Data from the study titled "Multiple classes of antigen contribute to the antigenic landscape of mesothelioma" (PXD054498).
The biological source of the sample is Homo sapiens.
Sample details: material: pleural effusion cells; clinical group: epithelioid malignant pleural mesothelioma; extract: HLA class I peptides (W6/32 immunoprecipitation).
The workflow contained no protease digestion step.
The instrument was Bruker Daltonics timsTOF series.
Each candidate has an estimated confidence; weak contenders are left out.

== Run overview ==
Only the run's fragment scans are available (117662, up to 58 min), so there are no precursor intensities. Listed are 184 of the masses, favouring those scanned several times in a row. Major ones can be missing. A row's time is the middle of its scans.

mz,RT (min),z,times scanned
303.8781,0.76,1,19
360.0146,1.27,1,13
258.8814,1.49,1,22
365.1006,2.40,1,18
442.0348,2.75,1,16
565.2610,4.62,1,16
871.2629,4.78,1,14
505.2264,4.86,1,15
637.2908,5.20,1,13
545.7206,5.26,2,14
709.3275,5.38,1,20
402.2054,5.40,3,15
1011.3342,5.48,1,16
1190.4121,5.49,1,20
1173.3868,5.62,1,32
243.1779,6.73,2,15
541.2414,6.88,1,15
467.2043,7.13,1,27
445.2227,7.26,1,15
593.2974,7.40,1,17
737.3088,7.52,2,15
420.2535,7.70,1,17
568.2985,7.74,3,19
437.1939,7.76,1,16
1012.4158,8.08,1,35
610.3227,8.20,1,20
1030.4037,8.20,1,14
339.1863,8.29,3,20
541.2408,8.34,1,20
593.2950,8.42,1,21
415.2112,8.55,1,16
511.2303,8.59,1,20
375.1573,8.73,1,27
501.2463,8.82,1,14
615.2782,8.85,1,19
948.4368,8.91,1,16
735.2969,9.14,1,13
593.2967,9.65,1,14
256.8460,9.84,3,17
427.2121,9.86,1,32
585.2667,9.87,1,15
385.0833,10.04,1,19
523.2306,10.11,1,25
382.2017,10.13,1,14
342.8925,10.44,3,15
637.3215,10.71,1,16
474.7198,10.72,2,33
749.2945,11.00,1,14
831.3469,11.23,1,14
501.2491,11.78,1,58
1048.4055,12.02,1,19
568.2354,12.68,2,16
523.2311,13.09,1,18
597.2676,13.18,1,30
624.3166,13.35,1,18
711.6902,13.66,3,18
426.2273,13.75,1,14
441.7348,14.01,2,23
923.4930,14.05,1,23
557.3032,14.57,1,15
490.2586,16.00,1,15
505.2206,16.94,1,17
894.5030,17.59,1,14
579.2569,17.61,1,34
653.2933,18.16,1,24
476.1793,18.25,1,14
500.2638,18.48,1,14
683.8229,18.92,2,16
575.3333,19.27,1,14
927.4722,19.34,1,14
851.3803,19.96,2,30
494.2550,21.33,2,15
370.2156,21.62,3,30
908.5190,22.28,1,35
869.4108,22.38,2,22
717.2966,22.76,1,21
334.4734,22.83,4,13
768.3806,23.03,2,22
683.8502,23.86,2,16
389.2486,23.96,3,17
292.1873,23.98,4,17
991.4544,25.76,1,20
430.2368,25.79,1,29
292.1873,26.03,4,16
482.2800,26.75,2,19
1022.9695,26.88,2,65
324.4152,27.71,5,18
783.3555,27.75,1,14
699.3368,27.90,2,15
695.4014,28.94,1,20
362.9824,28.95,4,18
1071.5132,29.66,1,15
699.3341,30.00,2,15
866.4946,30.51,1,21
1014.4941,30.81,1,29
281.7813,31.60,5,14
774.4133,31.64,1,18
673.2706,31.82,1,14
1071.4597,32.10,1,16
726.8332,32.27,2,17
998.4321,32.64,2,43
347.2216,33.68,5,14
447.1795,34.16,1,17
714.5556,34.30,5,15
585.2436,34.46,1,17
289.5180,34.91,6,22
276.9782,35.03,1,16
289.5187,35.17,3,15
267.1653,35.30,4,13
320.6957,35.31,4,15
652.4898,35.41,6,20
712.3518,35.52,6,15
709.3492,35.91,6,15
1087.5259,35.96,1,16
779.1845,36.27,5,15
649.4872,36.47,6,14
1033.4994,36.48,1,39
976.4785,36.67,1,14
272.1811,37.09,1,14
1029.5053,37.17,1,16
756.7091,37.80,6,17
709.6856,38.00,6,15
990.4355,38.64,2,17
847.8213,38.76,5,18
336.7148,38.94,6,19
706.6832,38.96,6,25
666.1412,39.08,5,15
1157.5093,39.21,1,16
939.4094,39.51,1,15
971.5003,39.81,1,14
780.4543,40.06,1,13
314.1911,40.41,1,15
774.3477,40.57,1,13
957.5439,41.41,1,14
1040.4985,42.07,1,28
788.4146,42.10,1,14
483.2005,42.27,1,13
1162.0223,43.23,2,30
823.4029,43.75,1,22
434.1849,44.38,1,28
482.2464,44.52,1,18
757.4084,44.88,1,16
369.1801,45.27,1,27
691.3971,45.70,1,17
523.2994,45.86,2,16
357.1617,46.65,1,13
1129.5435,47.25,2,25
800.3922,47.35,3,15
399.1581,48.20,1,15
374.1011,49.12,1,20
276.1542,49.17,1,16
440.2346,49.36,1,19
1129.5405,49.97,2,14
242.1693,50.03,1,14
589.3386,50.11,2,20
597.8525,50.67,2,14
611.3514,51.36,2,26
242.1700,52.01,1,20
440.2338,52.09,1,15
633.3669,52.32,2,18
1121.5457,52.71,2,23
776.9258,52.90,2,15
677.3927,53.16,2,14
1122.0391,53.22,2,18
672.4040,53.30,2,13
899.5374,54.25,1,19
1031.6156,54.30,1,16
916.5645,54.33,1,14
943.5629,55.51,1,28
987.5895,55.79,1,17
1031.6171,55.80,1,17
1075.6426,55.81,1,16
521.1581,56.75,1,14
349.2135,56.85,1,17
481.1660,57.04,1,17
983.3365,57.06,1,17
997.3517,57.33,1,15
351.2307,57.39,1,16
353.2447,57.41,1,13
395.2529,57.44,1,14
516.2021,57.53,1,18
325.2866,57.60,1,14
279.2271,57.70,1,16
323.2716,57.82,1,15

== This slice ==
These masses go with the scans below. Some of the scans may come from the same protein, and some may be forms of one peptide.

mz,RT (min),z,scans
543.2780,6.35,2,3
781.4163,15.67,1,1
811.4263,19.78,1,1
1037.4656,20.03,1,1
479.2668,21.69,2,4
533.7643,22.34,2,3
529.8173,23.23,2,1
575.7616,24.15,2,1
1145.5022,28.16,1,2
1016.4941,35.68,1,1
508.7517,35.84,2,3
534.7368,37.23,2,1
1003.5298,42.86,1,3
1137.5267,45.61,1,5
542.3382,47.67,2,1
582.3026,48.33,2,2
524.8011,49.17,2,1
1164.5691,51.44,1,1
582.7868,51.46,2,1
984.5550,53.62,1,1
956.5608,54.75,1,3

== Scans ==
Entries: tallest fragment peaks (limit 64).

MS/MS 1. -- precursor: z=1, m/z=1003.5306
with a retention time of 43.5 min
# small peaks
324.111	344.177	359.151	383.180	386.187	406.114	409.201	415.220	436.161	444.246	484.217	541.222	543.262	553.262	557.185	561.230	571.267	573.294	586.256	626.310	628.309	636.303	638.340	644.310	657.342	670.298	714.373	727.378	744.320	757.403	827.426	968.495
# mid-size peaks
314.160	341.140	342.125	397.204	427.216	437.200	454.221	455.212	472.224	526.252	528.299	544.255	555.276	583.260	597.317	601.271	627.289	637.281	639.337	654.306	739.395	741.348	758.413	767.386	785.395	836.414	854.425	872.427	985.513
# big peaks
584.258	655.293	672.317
Top hit: QETLEALSL
Posterior probability: 99%
From: SEC23-interacting protein (SEC23IP, Q9Y6Y8)
Peak labels:
359.151,b3
472.224,b4
601.271,b5
672.317,b6
785.395,b7
872.427,b8
454.221,b4-H2O
455.212,b4-NH3
583.260,b5-H2O
584.258,b5-NH3
654.306,b6-H2O
655.293,b6-NH3
767.386,b7-H2O
854.425,b8-H2O
444.246,a4
644.310,a6
757.403,a7
985.513,precursor-H2O
344.177,internal-ETL
415.220,internal-TLEA

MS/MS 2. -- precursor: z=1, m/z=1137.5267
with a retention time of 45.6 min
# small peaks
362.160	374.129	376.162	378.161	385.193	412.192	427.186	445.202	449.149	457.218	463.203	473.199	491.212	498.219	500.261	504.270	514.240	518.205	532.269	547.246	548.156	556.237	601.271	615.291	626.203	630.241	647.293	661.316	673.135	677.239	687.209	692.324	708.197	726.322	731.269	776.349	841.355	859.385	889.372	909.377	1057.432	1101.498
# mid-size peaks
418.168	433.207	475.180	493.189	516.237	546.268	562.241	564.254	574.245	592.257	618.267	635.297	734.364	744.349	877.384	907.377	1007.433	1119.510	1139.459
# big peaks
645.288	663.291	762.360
Top hit: TEFDVAVDEL
Posterior probability: 99%
From: Hexokinase-2 (HK2, P52789)
Peak labels:
376.162,y3
546.268,y5
378.161,b3
493.189,b4
592.257,b5
663.291,b6
762.360,b7
877.384,b8
457.218,y4-H2O
574.245,b5-H2O
645.288,b6-H2O
744.349,b7-H2O
859.385,b8-H2O
564.254,a5
635.297,a6
734.364,a7
1119.510,precursor-H2O
433.207,internal-FDVA
491.212,internal-EFDV

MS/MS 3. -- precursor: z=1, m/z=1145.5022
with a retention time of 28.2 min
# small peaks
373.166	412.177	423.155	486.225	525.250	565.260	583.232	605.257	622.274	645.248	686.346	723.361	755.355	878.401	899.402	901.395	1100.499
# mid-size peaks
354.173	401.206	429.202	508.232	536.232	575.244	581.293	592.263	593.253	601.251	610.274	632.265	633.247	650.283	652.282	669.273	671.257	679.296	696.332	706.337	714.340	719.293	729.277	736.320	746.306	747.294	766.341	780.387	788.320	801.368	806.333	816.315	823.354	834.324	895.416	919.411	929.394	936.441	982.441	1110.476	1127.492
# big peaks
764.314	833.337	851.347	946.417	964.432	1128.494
Top hit: YSDGLGGNSLY
Posterior probability: 99%
From: Pre-B-cell leukemia transcription factor 3 (PBX3, P40426)
Peak labels:
610.274,y6
723.361,y7
780.387,y8
895.416,y9
982.441,y10
423.155,b4
536.232,b5
593.253,b6
650.283,b7
764.314,b8
851.347,b9
964.432,b10
592.263,y6-H2O
706.337,y7-NH3
575.244,b6-H2O
632.265,b7-H2O
746.306,b8-H2O
747.294,b8-NH3
833.337,b9-H2O
834.324,b9-NH3
946.417,b10-H2O
508.232,a5
565.260,a6
622.274,a7
736.320,a8
823.354,a9
936.441,a10
1127.492,precursor-H2O
1128.494,precursor-NH3
373.166,internal-SDGL

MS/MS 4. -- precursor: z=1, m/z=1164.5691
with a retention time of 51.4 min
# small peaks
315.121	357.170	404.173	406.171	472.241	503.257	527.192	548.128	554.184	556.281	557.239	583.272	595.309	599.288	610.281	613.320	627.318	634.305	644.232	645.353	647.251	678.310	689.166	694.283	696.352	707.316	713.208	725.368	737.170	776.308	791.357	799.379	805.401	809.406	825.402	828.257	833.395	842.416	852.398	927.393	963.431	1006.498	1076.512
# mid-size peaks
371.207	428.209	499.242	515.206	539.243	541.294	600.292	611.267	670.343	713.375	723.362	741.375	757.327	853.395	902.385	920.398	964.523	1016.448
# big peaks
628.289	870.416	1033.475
Top hit: AEADQIIEYL
Posterior probability: 95%
From: Aminoacyl tRNA synthase complex-interacting multifunctional protein 1 (AIMP1, Q12904)
Peak labels:
515.206,b5
628.289,b6
741.375,b7
870.416,b8
1033.475,b9
1076.512,y9-NH3
610.281,b6-H2O
611.267,b6-NH3
723.362,b7-H2O
852.398,b8-H2O
853.395,b8-NH3
1016.448,b9-NH3
600.292,a6
713.375,a7
842.416,a8
357.170,internal-DQI
428.209,internal-ADQI

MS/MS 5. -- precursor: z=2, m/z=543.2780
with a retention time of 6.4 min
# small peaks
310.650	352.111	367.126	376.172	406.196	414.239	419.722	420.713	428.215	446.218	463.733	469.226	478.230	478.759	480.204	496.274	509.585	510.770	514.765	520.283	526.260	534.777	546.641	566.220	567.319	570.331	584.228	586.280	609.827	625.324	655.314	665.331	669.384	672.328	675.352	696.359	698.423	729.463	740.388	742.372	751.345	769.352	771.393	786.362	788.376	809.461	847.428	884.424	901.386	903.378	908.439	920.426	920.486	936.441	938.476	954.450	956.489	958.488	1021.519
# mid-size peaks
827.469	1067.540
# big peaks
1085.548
Top hit: EEEKRNPAL
Posterior probability: 99%
From: Lysophosphatidylcholine acyltransferase 1 (LPCAT1, Q8NF37)
Peak labels:
414.239,y4
570.331,y5
698.423,y6
827.469,y7
956.489,y8
478.759,y8^2+
672.328,b5
786.362,b6
954.450,b8
809.461,y7-H2O
938.476,y8-H2O
655.314,b5-NH3
769.352,b6-NH3
936.441,b8-H2O
469.226,b8-NH3^2+
534.777,precursor-NH3^2+
1085.548,precursor

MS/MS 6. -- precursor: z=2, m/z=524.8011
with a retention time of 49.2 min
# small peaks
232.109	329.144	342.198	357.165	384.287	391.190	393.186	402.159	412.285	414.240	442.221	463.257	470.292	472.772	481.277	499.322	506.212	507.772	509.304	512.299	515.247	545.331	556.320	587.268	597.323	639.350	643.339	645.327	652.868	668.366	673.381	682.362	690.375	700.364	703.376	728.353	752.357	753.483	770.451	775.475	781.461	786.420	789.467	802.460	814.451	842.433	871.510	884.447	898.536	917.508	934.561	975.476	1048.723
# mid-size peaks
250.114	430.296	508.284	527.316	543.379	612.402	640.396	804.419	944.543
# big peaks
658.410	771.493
Top hit: NYLDIKGLL
Posterior probability: 99%
From: S-phase kinase-associated protein 1 (SKP1, P63208)
Peak labels:
430.296,y4
543.379,y5
658.410,y6
771.493,y7
934.561,y8
391.190,b3
506.212,b4
804.419,b7
917.508,b8
412.285,y4-H2O
640.396,y6-H2O
753.483,y7-H2O
786.420,b7-H2O
250.114,a2
342.198,internal-LDI
470.292,internal-LDIK

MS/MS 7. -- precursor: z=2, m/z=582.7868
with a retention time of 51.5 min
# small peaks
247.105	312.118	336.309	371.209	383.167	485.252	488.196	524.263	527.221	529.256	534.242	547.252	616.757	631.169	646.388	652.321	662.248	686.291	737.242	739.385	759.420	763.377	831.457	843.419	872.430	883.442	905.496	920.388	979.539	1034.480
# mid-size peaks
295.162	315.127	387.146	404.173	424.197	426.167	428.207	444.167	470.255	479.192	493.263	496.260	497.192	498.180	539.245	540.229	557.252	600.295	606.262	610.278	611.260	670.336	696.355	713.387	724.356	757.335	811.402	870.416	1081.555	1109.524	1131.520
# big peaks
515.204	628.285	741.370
Same neutral mass as scan 4, in a different charge state and at about the same time. The peaks in common include that scan's b5, b6, b7 and b8.
Top hit: AEADQIIEYL
Posterior probability: 99%
From: Aminoacyl tRNA synthase complex-interacting multifunctional protein 1 (AIMP1, Q12904)
Peak labels:
295.162,y2
424.197,y3
387.146,b4
515.204,b5
628.285,b6
741.370,b7
870.416,b8
497.192,b5-H2O
498.180,b5-NH3
610.278,b6-H2O
611.260,b6-NH3
600.295,a6
315.127,internal-ADQ
428.207,internal-ADQI
444.167,internal-EADQ
470.255,internal-DQII

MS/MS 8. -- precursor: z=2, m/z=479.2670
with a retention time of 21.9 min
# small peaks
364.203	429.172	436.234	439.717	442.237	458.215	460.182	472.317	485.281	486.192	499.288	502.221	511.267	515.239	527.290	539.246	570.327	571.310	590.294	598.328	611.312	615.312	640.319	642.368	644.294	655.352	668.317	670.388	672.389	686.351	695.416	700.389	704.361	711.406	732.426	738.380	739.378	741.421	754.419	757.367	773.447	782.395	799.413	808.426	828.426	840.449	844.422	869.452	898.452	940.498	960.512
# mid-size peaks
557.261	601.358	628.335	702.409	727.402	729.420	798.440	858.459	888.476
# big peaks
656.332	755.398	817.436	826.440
Top hit: VEGRDVVAL
Posterior probability: 99%
From: Hexokinase-2 (HK2, P52789)
Peak labels:
672.389,y6
729.420,y7
858.459,y8
442.237,b4
557.261,b5
656.332,b6
755.398,b7
826.440,b8
711.406,y7-H2O
840.449,y8-H2O
539.246,b5-H2O
738.380,b7-NH3
808.426,b8-H2O
628.335,a6
727.402,a7
798.440,a8

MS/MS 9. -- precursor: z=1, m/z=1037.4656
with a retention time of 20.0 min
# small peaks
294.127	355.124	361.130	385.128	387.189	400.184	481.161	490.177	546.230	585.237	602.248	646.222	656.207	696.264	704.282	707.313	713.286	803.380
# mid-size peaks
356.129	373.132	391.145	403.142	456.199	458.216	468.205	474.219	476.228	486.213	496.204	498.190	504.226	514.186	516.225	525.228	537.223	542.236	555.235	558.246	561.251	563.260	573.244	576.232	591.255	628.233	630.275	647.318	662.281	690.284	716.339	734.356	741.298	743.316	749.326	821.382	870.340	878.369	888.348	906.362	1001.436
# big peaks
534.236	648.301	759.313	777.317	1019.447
Top hit: SESSLSGEEL
Posterior probability: 99%
From: Eukaryotic translation initiation factor 3 subunit C-like protein (EIF3CL, B5ME19) (or a close relative)
Peak labels:
534.236,y5
647.318,y6
734.356,y7
821.382,y8
391.145,b4
504.226,b5
591.255,b6
777.317,b8
906.362,b9
516.225,y5-H2O
716.339,y7-H2O
803.380,y8-H2O
486.213,b5-H2O
573.244,b6-H2O
630.275,b7-H2O
759.313,b8-H2O
888.348,b9-H2O
476.228,a5
563.260,a6
749.326,a8
878.369,a9
1019.447,precursor-H2O
387.189,internal-LSGE
403.142,internal-SGEE

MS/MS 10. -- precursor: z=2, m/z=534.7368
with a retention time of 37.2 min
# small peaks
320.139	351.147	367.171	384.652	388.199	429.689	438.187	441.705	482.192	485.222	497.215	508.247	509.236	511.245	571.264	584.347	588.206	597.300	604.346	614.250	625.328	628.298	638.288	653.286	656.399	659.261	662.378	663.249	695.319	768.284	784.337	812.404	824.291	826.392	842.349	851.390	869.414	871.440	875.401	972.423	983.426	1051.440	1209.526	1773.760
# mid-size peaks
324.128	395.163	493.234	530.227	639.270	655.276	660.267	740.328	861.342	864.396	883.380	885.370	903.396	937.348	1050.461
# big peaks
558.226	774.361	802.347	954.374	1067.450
Top hit: GEHAYPFTF
Posterior probability: 99%
From: Beta-arrestin-1 (ARRB1, P49407)
Peak labels:
511.245,y4
441.705,y7^2+
324.128,b3
395.163,b4
558.226,b5
655.276,b6
802.347,b7
903.396,b8
493.234,y4-H2O
864.396,y7-H2O
497.215,y8-H2O^2+
784.337,b7-H2O
885.370,b8-H2O
367.171,a4
530.227,a5
875.401,a8
509.236,internal-YPFT

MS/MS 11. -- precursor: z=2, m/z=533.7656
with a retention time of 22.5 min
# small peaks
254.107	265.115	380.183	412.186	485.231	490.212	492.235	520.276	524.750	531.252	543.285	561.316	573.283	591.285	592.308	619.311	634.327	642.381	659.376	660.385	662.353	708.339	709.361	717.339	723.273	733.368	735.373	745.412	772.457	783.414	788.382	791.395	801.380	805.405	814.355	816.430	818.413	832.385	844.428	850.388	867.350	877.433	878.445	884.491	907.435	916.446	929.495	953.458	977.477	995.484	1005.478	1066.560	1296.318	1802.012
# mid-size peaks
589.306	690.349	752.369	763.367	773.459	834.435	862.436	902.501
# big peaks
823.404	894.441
Top hit: ATAAYREVW
Posterior probability: 99%
From: Insulin receptor substrate 2 (IRS2, Q9Y4H2)
Peak labels:
589.306,y4
752.369,y5
823.404,y6
894.441,y7
995.484,y8
634.327,b6
763.367,b7
862.436,b8
977.477,y8-H2O
844.428,b8-H2O
735.373,a7
834.435,a8

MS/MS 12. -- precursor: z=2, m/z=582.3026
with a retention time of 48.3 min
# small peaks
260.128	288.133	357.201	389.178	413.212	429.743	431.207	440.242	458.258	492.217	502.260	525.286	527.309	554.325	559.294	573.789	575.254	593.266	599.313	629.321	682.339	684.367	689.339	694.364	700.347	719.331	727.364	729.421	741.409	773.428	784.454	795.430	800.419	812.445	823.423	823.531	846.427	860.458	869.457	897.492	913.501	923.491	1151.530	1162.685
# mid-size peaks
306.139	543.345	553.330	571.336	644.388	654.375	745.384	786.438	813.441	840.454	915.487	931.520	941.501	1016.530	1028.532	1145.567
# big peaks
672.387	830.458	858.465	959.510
Top hit: KLDTITWTW
Posterior probability: 99%
From: Lysophosphatidylcholine acyltransferase 1 (LPCAT1, Q8NF37)
Peak labels:
306.139,y2
492.217,y3
593.266,y4
357.201,b3
458.258,b4
571.336,b5
672.387,b6
858.465,b7
429.743,b7^2+
959.510,b8
288.133,y2-H2O
575.254,y4-H2O
440.242,b4-H2O
553.330,b5-H2O
554.325,b5-NH3
654.375,b6-H2O
840.454,b7-H2O
941.501,b8-H2O
543.345,a5
644.388,a6
830.458,a7
931.520,a8
573.789,precursor-NH3^2+
389.178,internal-TWT
431.207,internal-DTIT
502.260,internal-TITW

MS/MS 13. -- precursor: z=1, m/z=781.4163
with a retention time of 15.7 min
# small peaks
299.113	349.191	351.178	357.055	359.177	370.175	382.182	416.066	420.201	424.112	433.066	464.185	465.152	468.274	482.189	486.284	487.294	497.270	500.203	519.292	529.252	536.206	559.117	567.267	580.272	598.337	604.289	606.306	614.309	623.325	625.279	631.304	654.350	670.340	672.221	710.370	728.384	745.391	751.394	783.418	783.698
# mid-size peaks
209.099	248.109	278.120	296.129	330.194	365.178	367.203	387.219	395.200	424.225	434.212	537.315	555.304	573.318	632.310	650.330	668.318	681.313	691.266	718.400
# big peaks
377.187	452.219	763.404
Top hit: HASVGPTL
Posterior probability: 99%
From: Olfactomedin-like protein 2B (OLFML2B, Q68BL8)
Peak labels:
330.194,y3
387.219,y4
486.284,y5
573.318,y6
209.099,b2
296.129,b3
395.200,b4
452.219,b5
650.330,b7
468.274,y5-H2O
555.304,y6-H2O
377.187,b4-H2O
434.212,b5-H2O
632.310,b7-H2O
367.203,a4
424.225,a5
763.404,precursor-H2O

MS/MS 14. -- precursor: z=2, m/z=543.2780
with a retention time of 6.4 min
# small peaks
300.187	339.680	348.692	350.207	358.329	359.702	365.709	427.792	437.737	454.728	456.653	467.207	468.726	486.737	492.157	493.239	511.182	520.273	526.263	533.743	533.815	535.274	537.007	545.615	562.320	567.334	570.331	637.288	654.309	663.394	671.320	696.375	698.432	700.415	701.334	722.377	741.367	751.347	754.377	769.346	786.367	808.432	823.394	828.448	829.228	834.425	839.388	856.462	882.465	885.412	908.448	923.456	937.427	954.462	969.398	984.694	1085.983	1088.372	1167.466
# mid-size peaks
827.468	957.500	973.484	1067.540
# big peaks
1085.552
The same precursor as scan 5 and at about the same time. Shared peaks include scan 5's b6, b8, y5, y6 and y7.
Top hit: EEEKRNPAL
Posterior probability: 90%
From: Lysophosphatidylcholine acyltransferase 1 (LPCAT1, Q8NF37)
Peak labels:
300.187,y3
570.331,y5
698.432,y6
827.468,y7
786.367,b6
954.462,b8
654.309,b5-H2O
769.346,b6-NH3
937.427,b8-NH3
468.726,b8-H2O^2+
1085.552,precursor

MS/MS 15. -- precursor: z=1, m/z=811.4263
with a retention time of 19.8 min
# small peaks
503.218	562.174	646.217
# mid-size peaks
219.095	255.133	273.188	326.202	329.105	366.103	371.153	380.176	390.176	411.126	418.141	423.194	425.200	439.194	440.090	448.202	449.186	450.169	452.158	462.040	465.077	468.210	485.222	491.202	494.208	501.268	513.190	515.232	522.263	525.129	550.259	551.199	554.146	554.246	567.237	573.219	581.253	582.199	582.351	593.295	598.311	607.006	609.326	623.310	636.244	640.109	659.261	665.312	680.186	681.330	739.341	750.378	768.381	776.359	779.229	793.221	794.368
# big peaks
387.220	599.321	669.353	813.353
Top hit: AAAPNPASL
Posterior probability: 95%
From: Protein AF-17 (MLLT6, P55198)
Peak labels:
387.220,y4
501.268,y5
598.311,y6
669.353,y7
425.200,b5
522.263,b6
593.295,b7

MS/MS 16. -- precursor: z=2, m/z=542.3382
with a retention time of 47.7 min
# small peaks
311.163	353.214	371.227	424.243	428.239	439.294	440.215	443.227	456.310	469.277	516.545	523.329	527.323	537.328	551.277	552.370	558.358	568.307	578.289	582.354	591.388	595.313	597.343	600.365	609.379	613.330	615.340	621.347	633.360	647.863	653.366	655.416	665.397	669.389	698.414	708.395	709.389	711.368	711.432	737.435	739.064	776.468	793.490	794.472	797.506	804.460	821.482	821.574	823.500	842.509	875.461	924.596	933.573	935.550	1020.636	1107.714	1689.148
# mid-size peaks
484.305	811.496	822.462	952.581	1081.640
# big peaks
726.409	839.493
Top hit: KELLGQGLLL
Posterior probability: 99%
From: Eukaryotic translation initiation factor 3 subunit C-like protein (EIF3CL, B5ME19) (or a close relative)
Peak labels:
600.365,y6
371.227,b3
484.305,b4
669.389,b6
726.409,b7
839.493,b8
952.581,b9
353.214,b3-H2O
708.395,b7-H2O
709.389,b7-NH3
821.482,b8-H2O
822.462,b8-NH3
935.550,b9-NH3
456.310,a4
698.414,a7
811.496,a8

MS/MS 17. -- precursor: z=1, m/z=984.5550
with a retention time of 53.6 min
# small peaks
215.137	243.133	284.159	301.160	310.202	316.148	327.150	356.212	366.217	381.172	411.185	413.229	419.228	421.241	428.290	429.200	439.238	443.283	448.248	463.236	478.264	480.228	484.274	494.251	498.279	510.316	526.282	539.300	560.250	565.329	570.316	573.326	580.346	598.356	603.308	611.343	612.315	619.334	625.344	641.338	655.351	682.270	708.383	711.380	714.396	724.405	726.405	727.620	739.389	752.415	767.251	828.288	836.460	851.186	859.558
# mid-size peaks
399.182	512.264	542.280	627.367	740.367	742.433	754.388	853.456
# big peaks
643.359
Top hit: LEVPVSDLL
Posterior probability: 95%
From: Lysophosphatidylcholine acyltransferase 1 (LPCAT1, Q8NF37)
Peak labels:
643.359,y6
742.433,y7
243.133,b2
439.238,b4
625.344,b6
740.367,b7
853.456,b8
724.405,y7-H2O
421.241,b4-H2O
215.137,a2
284.159,internal-PVS
316.148,internal-SDL
399.182,internal-PVSD
512.264,internal-PVSDL

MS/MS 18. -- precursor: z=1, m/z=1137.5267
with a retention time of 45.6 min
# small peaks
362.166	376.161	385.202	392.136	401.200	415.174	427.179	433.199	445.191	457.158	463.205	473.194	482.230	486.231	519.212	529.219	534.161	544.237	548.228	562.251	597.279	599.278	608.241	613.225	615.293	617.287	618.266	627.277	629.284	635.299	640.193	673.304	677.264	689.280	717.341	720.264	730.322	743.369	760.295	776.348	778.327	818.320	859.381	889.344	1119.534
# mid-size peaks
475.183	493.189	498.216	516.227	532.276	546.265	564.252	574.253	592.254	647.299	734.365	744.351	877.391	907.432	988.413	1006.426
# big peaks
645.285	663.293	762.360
Same precursor as scan 2 and at about the same time. Recurring here: that scan's b4, b5, b6, b7, b8 and y5.
Top hit: TEFDVAVDEL
Posterior probability: 99%
From: Hexokinase-2 (HK2, P52789)
Peak labels:
546.265,y5
907.432,y8
493.189,b4
592.254,b5
663.293,b6
762.360,b7
877.391,b8
1006.426,b9
645.285,b6-H2O
744.351,b7-H2O
859.381,b8-H2O
988.413,b9-H2O
635.299,a6
734.365,a7
362.166,internal-FDV
385.202,internal-DVAV
392.136,internal-EFD
415.174,internal-AVDE
433.199,internal-FDVA

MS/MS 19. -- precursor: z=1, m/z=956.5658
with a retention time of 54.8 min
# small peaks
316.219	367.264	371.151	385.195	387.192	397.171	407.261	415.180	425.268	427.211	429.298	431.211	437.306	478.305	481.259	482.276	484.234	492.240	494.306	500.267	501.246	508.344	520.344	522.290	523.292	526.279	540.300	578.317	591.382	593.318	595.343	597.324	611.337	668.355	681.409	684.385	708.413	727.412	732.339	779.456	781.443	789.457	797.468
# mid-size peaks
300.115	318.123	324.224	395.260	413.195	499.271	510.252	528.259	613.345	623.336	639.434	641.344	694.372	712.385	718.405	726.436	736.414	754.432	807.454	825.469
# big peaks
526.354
Top hit: SETLPLLAL
Posterior probability: 99%
From: Actin-related protein 2/3 complex subunit 1B (ARPC1B, O15143)
Peak labels:
316.219,y3
429.298,y4
526.354,y5
639.434,y6
318.123,b3
431.211,b4
528.259,b5
641.344,b6
754.432,b7
825.469,b8
413.195,b4-H2O
510.252,b5-H2O
623.336,b6-H2O
736.414,b7-H2O
807.454,b8-H2O
500.267,a5
613.345,a6
726.436,a7
797.468,a8
324.224,internal-LPL
395.260,internal-PLLA
425.268,internal-TLPL
437.306,internal-LPLL

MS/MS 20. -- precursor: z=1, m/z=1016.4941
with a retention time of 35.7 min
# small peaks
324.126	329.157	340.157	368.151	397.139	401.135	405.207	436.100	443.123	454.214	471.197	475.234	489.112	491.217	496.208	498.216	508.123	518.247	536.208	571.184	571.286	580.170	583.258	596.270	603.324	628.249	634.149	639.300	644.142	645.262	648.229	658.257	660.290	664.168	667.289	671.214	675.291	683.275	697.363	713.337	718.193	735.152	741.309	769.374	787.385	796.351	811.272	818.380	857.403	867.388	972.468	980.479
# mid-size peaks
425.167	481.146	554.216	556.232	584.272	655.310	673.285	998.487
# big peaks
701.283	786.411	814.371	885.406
Top hit: TEHGEFLAL
Posterior probability: 99%
From: Hexokinase-2 (HK2, P52789)
Peak labels:
786.411,y7
368.151,b3
425.167,b4
554.216,b5
701.283,b6
814.371,b7
885.406,b8
536.208,b5-H2O
683.275,b6-H2O
796.351,b7-H2O
867.388,b8-H2O
340.157,a3
673.285,a6
857.403,a8
998.487,precursor-H2O
324.126,internal-EHG
471.197,internal-HGEF

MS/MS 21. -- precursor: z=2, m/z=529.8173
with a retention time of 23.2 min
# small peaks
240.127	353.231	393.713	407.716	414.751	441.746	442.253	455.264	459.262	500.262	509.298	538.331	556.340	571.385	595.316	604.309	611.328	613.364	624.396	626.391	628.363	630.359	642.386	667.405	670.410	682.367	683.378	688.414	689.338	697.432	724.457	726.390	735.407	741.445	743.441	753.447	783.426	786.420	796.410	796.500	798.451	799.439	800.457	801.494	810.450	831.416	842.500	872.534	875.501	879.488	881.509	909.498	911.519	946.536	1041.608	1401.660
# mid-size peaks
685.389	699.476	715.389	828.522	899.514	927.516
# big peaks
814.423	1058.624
Top hit: MVEKRVLAL
Posterior probability: 85%
From: Protein kinase C alpha type (PRKCA, P17252) (or a close relative)
Peak labels:
571.385,y5
699.476,y6
828.522,y7
927.516,b8
726.390,b6-NH3
455.264,b8-H2O^2+
1058.624,precursor

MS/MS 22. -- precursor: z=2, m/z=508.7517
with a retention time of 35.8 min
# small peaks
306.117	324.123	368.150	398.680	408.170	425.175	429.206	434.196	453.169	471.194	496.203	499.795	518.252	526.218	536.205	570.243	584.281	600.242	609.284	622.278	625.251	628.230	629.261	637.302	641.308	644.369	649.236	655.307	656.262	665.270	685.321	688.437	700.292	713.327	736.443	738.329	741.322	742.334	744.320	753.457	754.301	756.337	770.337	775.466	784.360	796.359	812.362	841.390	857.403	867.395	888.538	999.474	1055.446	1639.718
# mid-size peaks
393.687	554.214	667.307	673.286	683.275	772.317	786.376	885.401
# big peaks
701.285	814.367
The same neutral mass as scan 20, in a different charge state and at about the same time. Recurring here: that scan's b3, b4, b5, b6, b7 and b8.
Top hit: TEHGEFLAL
Posterior probability: 99%
From: Hexokinase-2 (HK2, P52789)
Peak labels:
368.150,b3
425.175,b4
554.214,b5
701.285,b6
814.367,b7
885.401,b8
536.205,b5-H2O
683.275,b6-H2O
796.359,b7-H2O
398.680,b7-H2O^2+
867.395,b8-H2O
434.196,b8-H2O^2+
526.218,a5
673.286,a6
786.376,a7
857.403,a8
306.117,internal-EHG-H2O
324.123,internal-EHG
453.169,internal-EHGE
471.194,internal-HGEF

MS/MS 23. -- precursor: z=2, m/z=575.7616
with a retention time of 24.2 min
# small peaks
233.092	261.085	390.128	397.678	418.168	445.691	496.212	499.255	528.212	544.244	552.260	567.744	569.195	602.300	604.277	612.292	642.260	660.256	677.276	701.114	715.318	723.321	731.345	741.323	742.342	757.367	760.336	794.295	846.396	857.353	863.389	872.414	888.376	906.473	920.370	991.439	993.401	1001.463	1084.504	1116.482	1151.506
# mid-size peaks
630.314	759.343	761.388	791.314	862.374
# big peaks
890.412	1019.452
Top hit: MEEMRNVEL
Posterior probability: 99%
From: Hexokinase-2 (HK2, P52789)
Peak labels:
761.388,y6
261.085,b2
390.128,b3
677.276,b5
791.314,b6
890.412,b7
445.691,b7^2+
1019.452,b8
872.414,y7-H2O
1001.463,y8-H2O
660.256,b5-NH3
233.092,a2
862.374,a7
991.439,a8
499.255,internal-RNVE
863.389,a7 13C

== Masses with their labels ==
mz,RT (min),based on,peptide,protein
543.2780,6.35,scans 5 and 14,EEEKRNPAL,LPCAT1
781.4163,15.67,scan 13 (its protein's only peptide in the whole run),HASVGPTL,OLFML2B (rests on one peptide)
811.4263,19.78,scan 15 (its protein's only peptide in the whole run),AAAPNPASL,MLLT6 (rests on one peptide)
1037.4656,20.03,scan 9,SESSLSGEEL,EIF3CL (or a close relative)
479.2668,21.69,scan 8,VEGRDVVAL,HK2
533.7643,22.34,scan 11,ATAAYREVW,IRS2
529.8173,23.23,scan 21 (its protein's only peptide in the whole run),MVEKRVLAL,PRKCA (or a close relative) (rests on one peptide)
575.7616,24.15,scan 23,MEEMRNVEL,HK2
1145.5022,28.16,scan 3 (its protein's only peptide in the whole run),YSDGLGGNSLY,PBX3 (rests on one peptide)
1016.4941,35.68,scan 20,TEHGEFLAL,HK2
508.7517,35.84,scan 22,TEHGEFLAL,HK2
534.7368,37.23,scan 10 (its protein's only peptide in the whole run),GEHAYPFTF,ARRB1 (rests on one peptide)
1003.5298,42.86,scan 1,QETLEALSL,SEC23IP
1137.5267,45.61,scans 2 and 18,TEFDVAVDEL,HK2
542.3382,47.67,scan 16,KELLGQGLLL,EIF3CL (or a close relative)
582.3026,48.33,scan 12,KLDTITWTW,LPCAT1
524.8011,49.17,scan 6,NYLDIKGLL,SKP1
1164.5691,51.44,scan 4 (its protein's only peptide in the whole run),AEADQIIEYL,AIMP1 (rests on one peptide)
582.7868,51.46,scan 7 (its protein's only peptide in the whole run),AEADQIIEYL,AIMP1 (rests on one peptide)
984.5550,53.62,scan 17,LEVPVSDLL,LPCAT1
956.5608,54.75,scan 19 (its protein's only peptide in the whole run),SETLPLLAL,ARPC1B (rests on one peptide)

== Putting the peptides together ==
- Scans 2, 8, 18, 20, 22 and 23: 4 peptides of Hexokinase-2 (HK2, P52789). These scans cover residues 75-83, 180-188, 687-695 and 723-732 of its 917 residues.
- Scans 5, 12, 14 and 17: 3 peptides of Lysophosphatidylcholine acyltransferase 1 (LPCAT1, Q8NF37). These scans cover residues 241-249, 281-289 and 376-384 of its 534 residues.
- Scans 9 and 16: 2 peptides of Eukaryotic translation initiation factor 3 subunit C-like protein (EIF3CL, B5ME19). These scans cover residues 13-22 and 644-653 of its 914 residues. Each could also come from a close relative.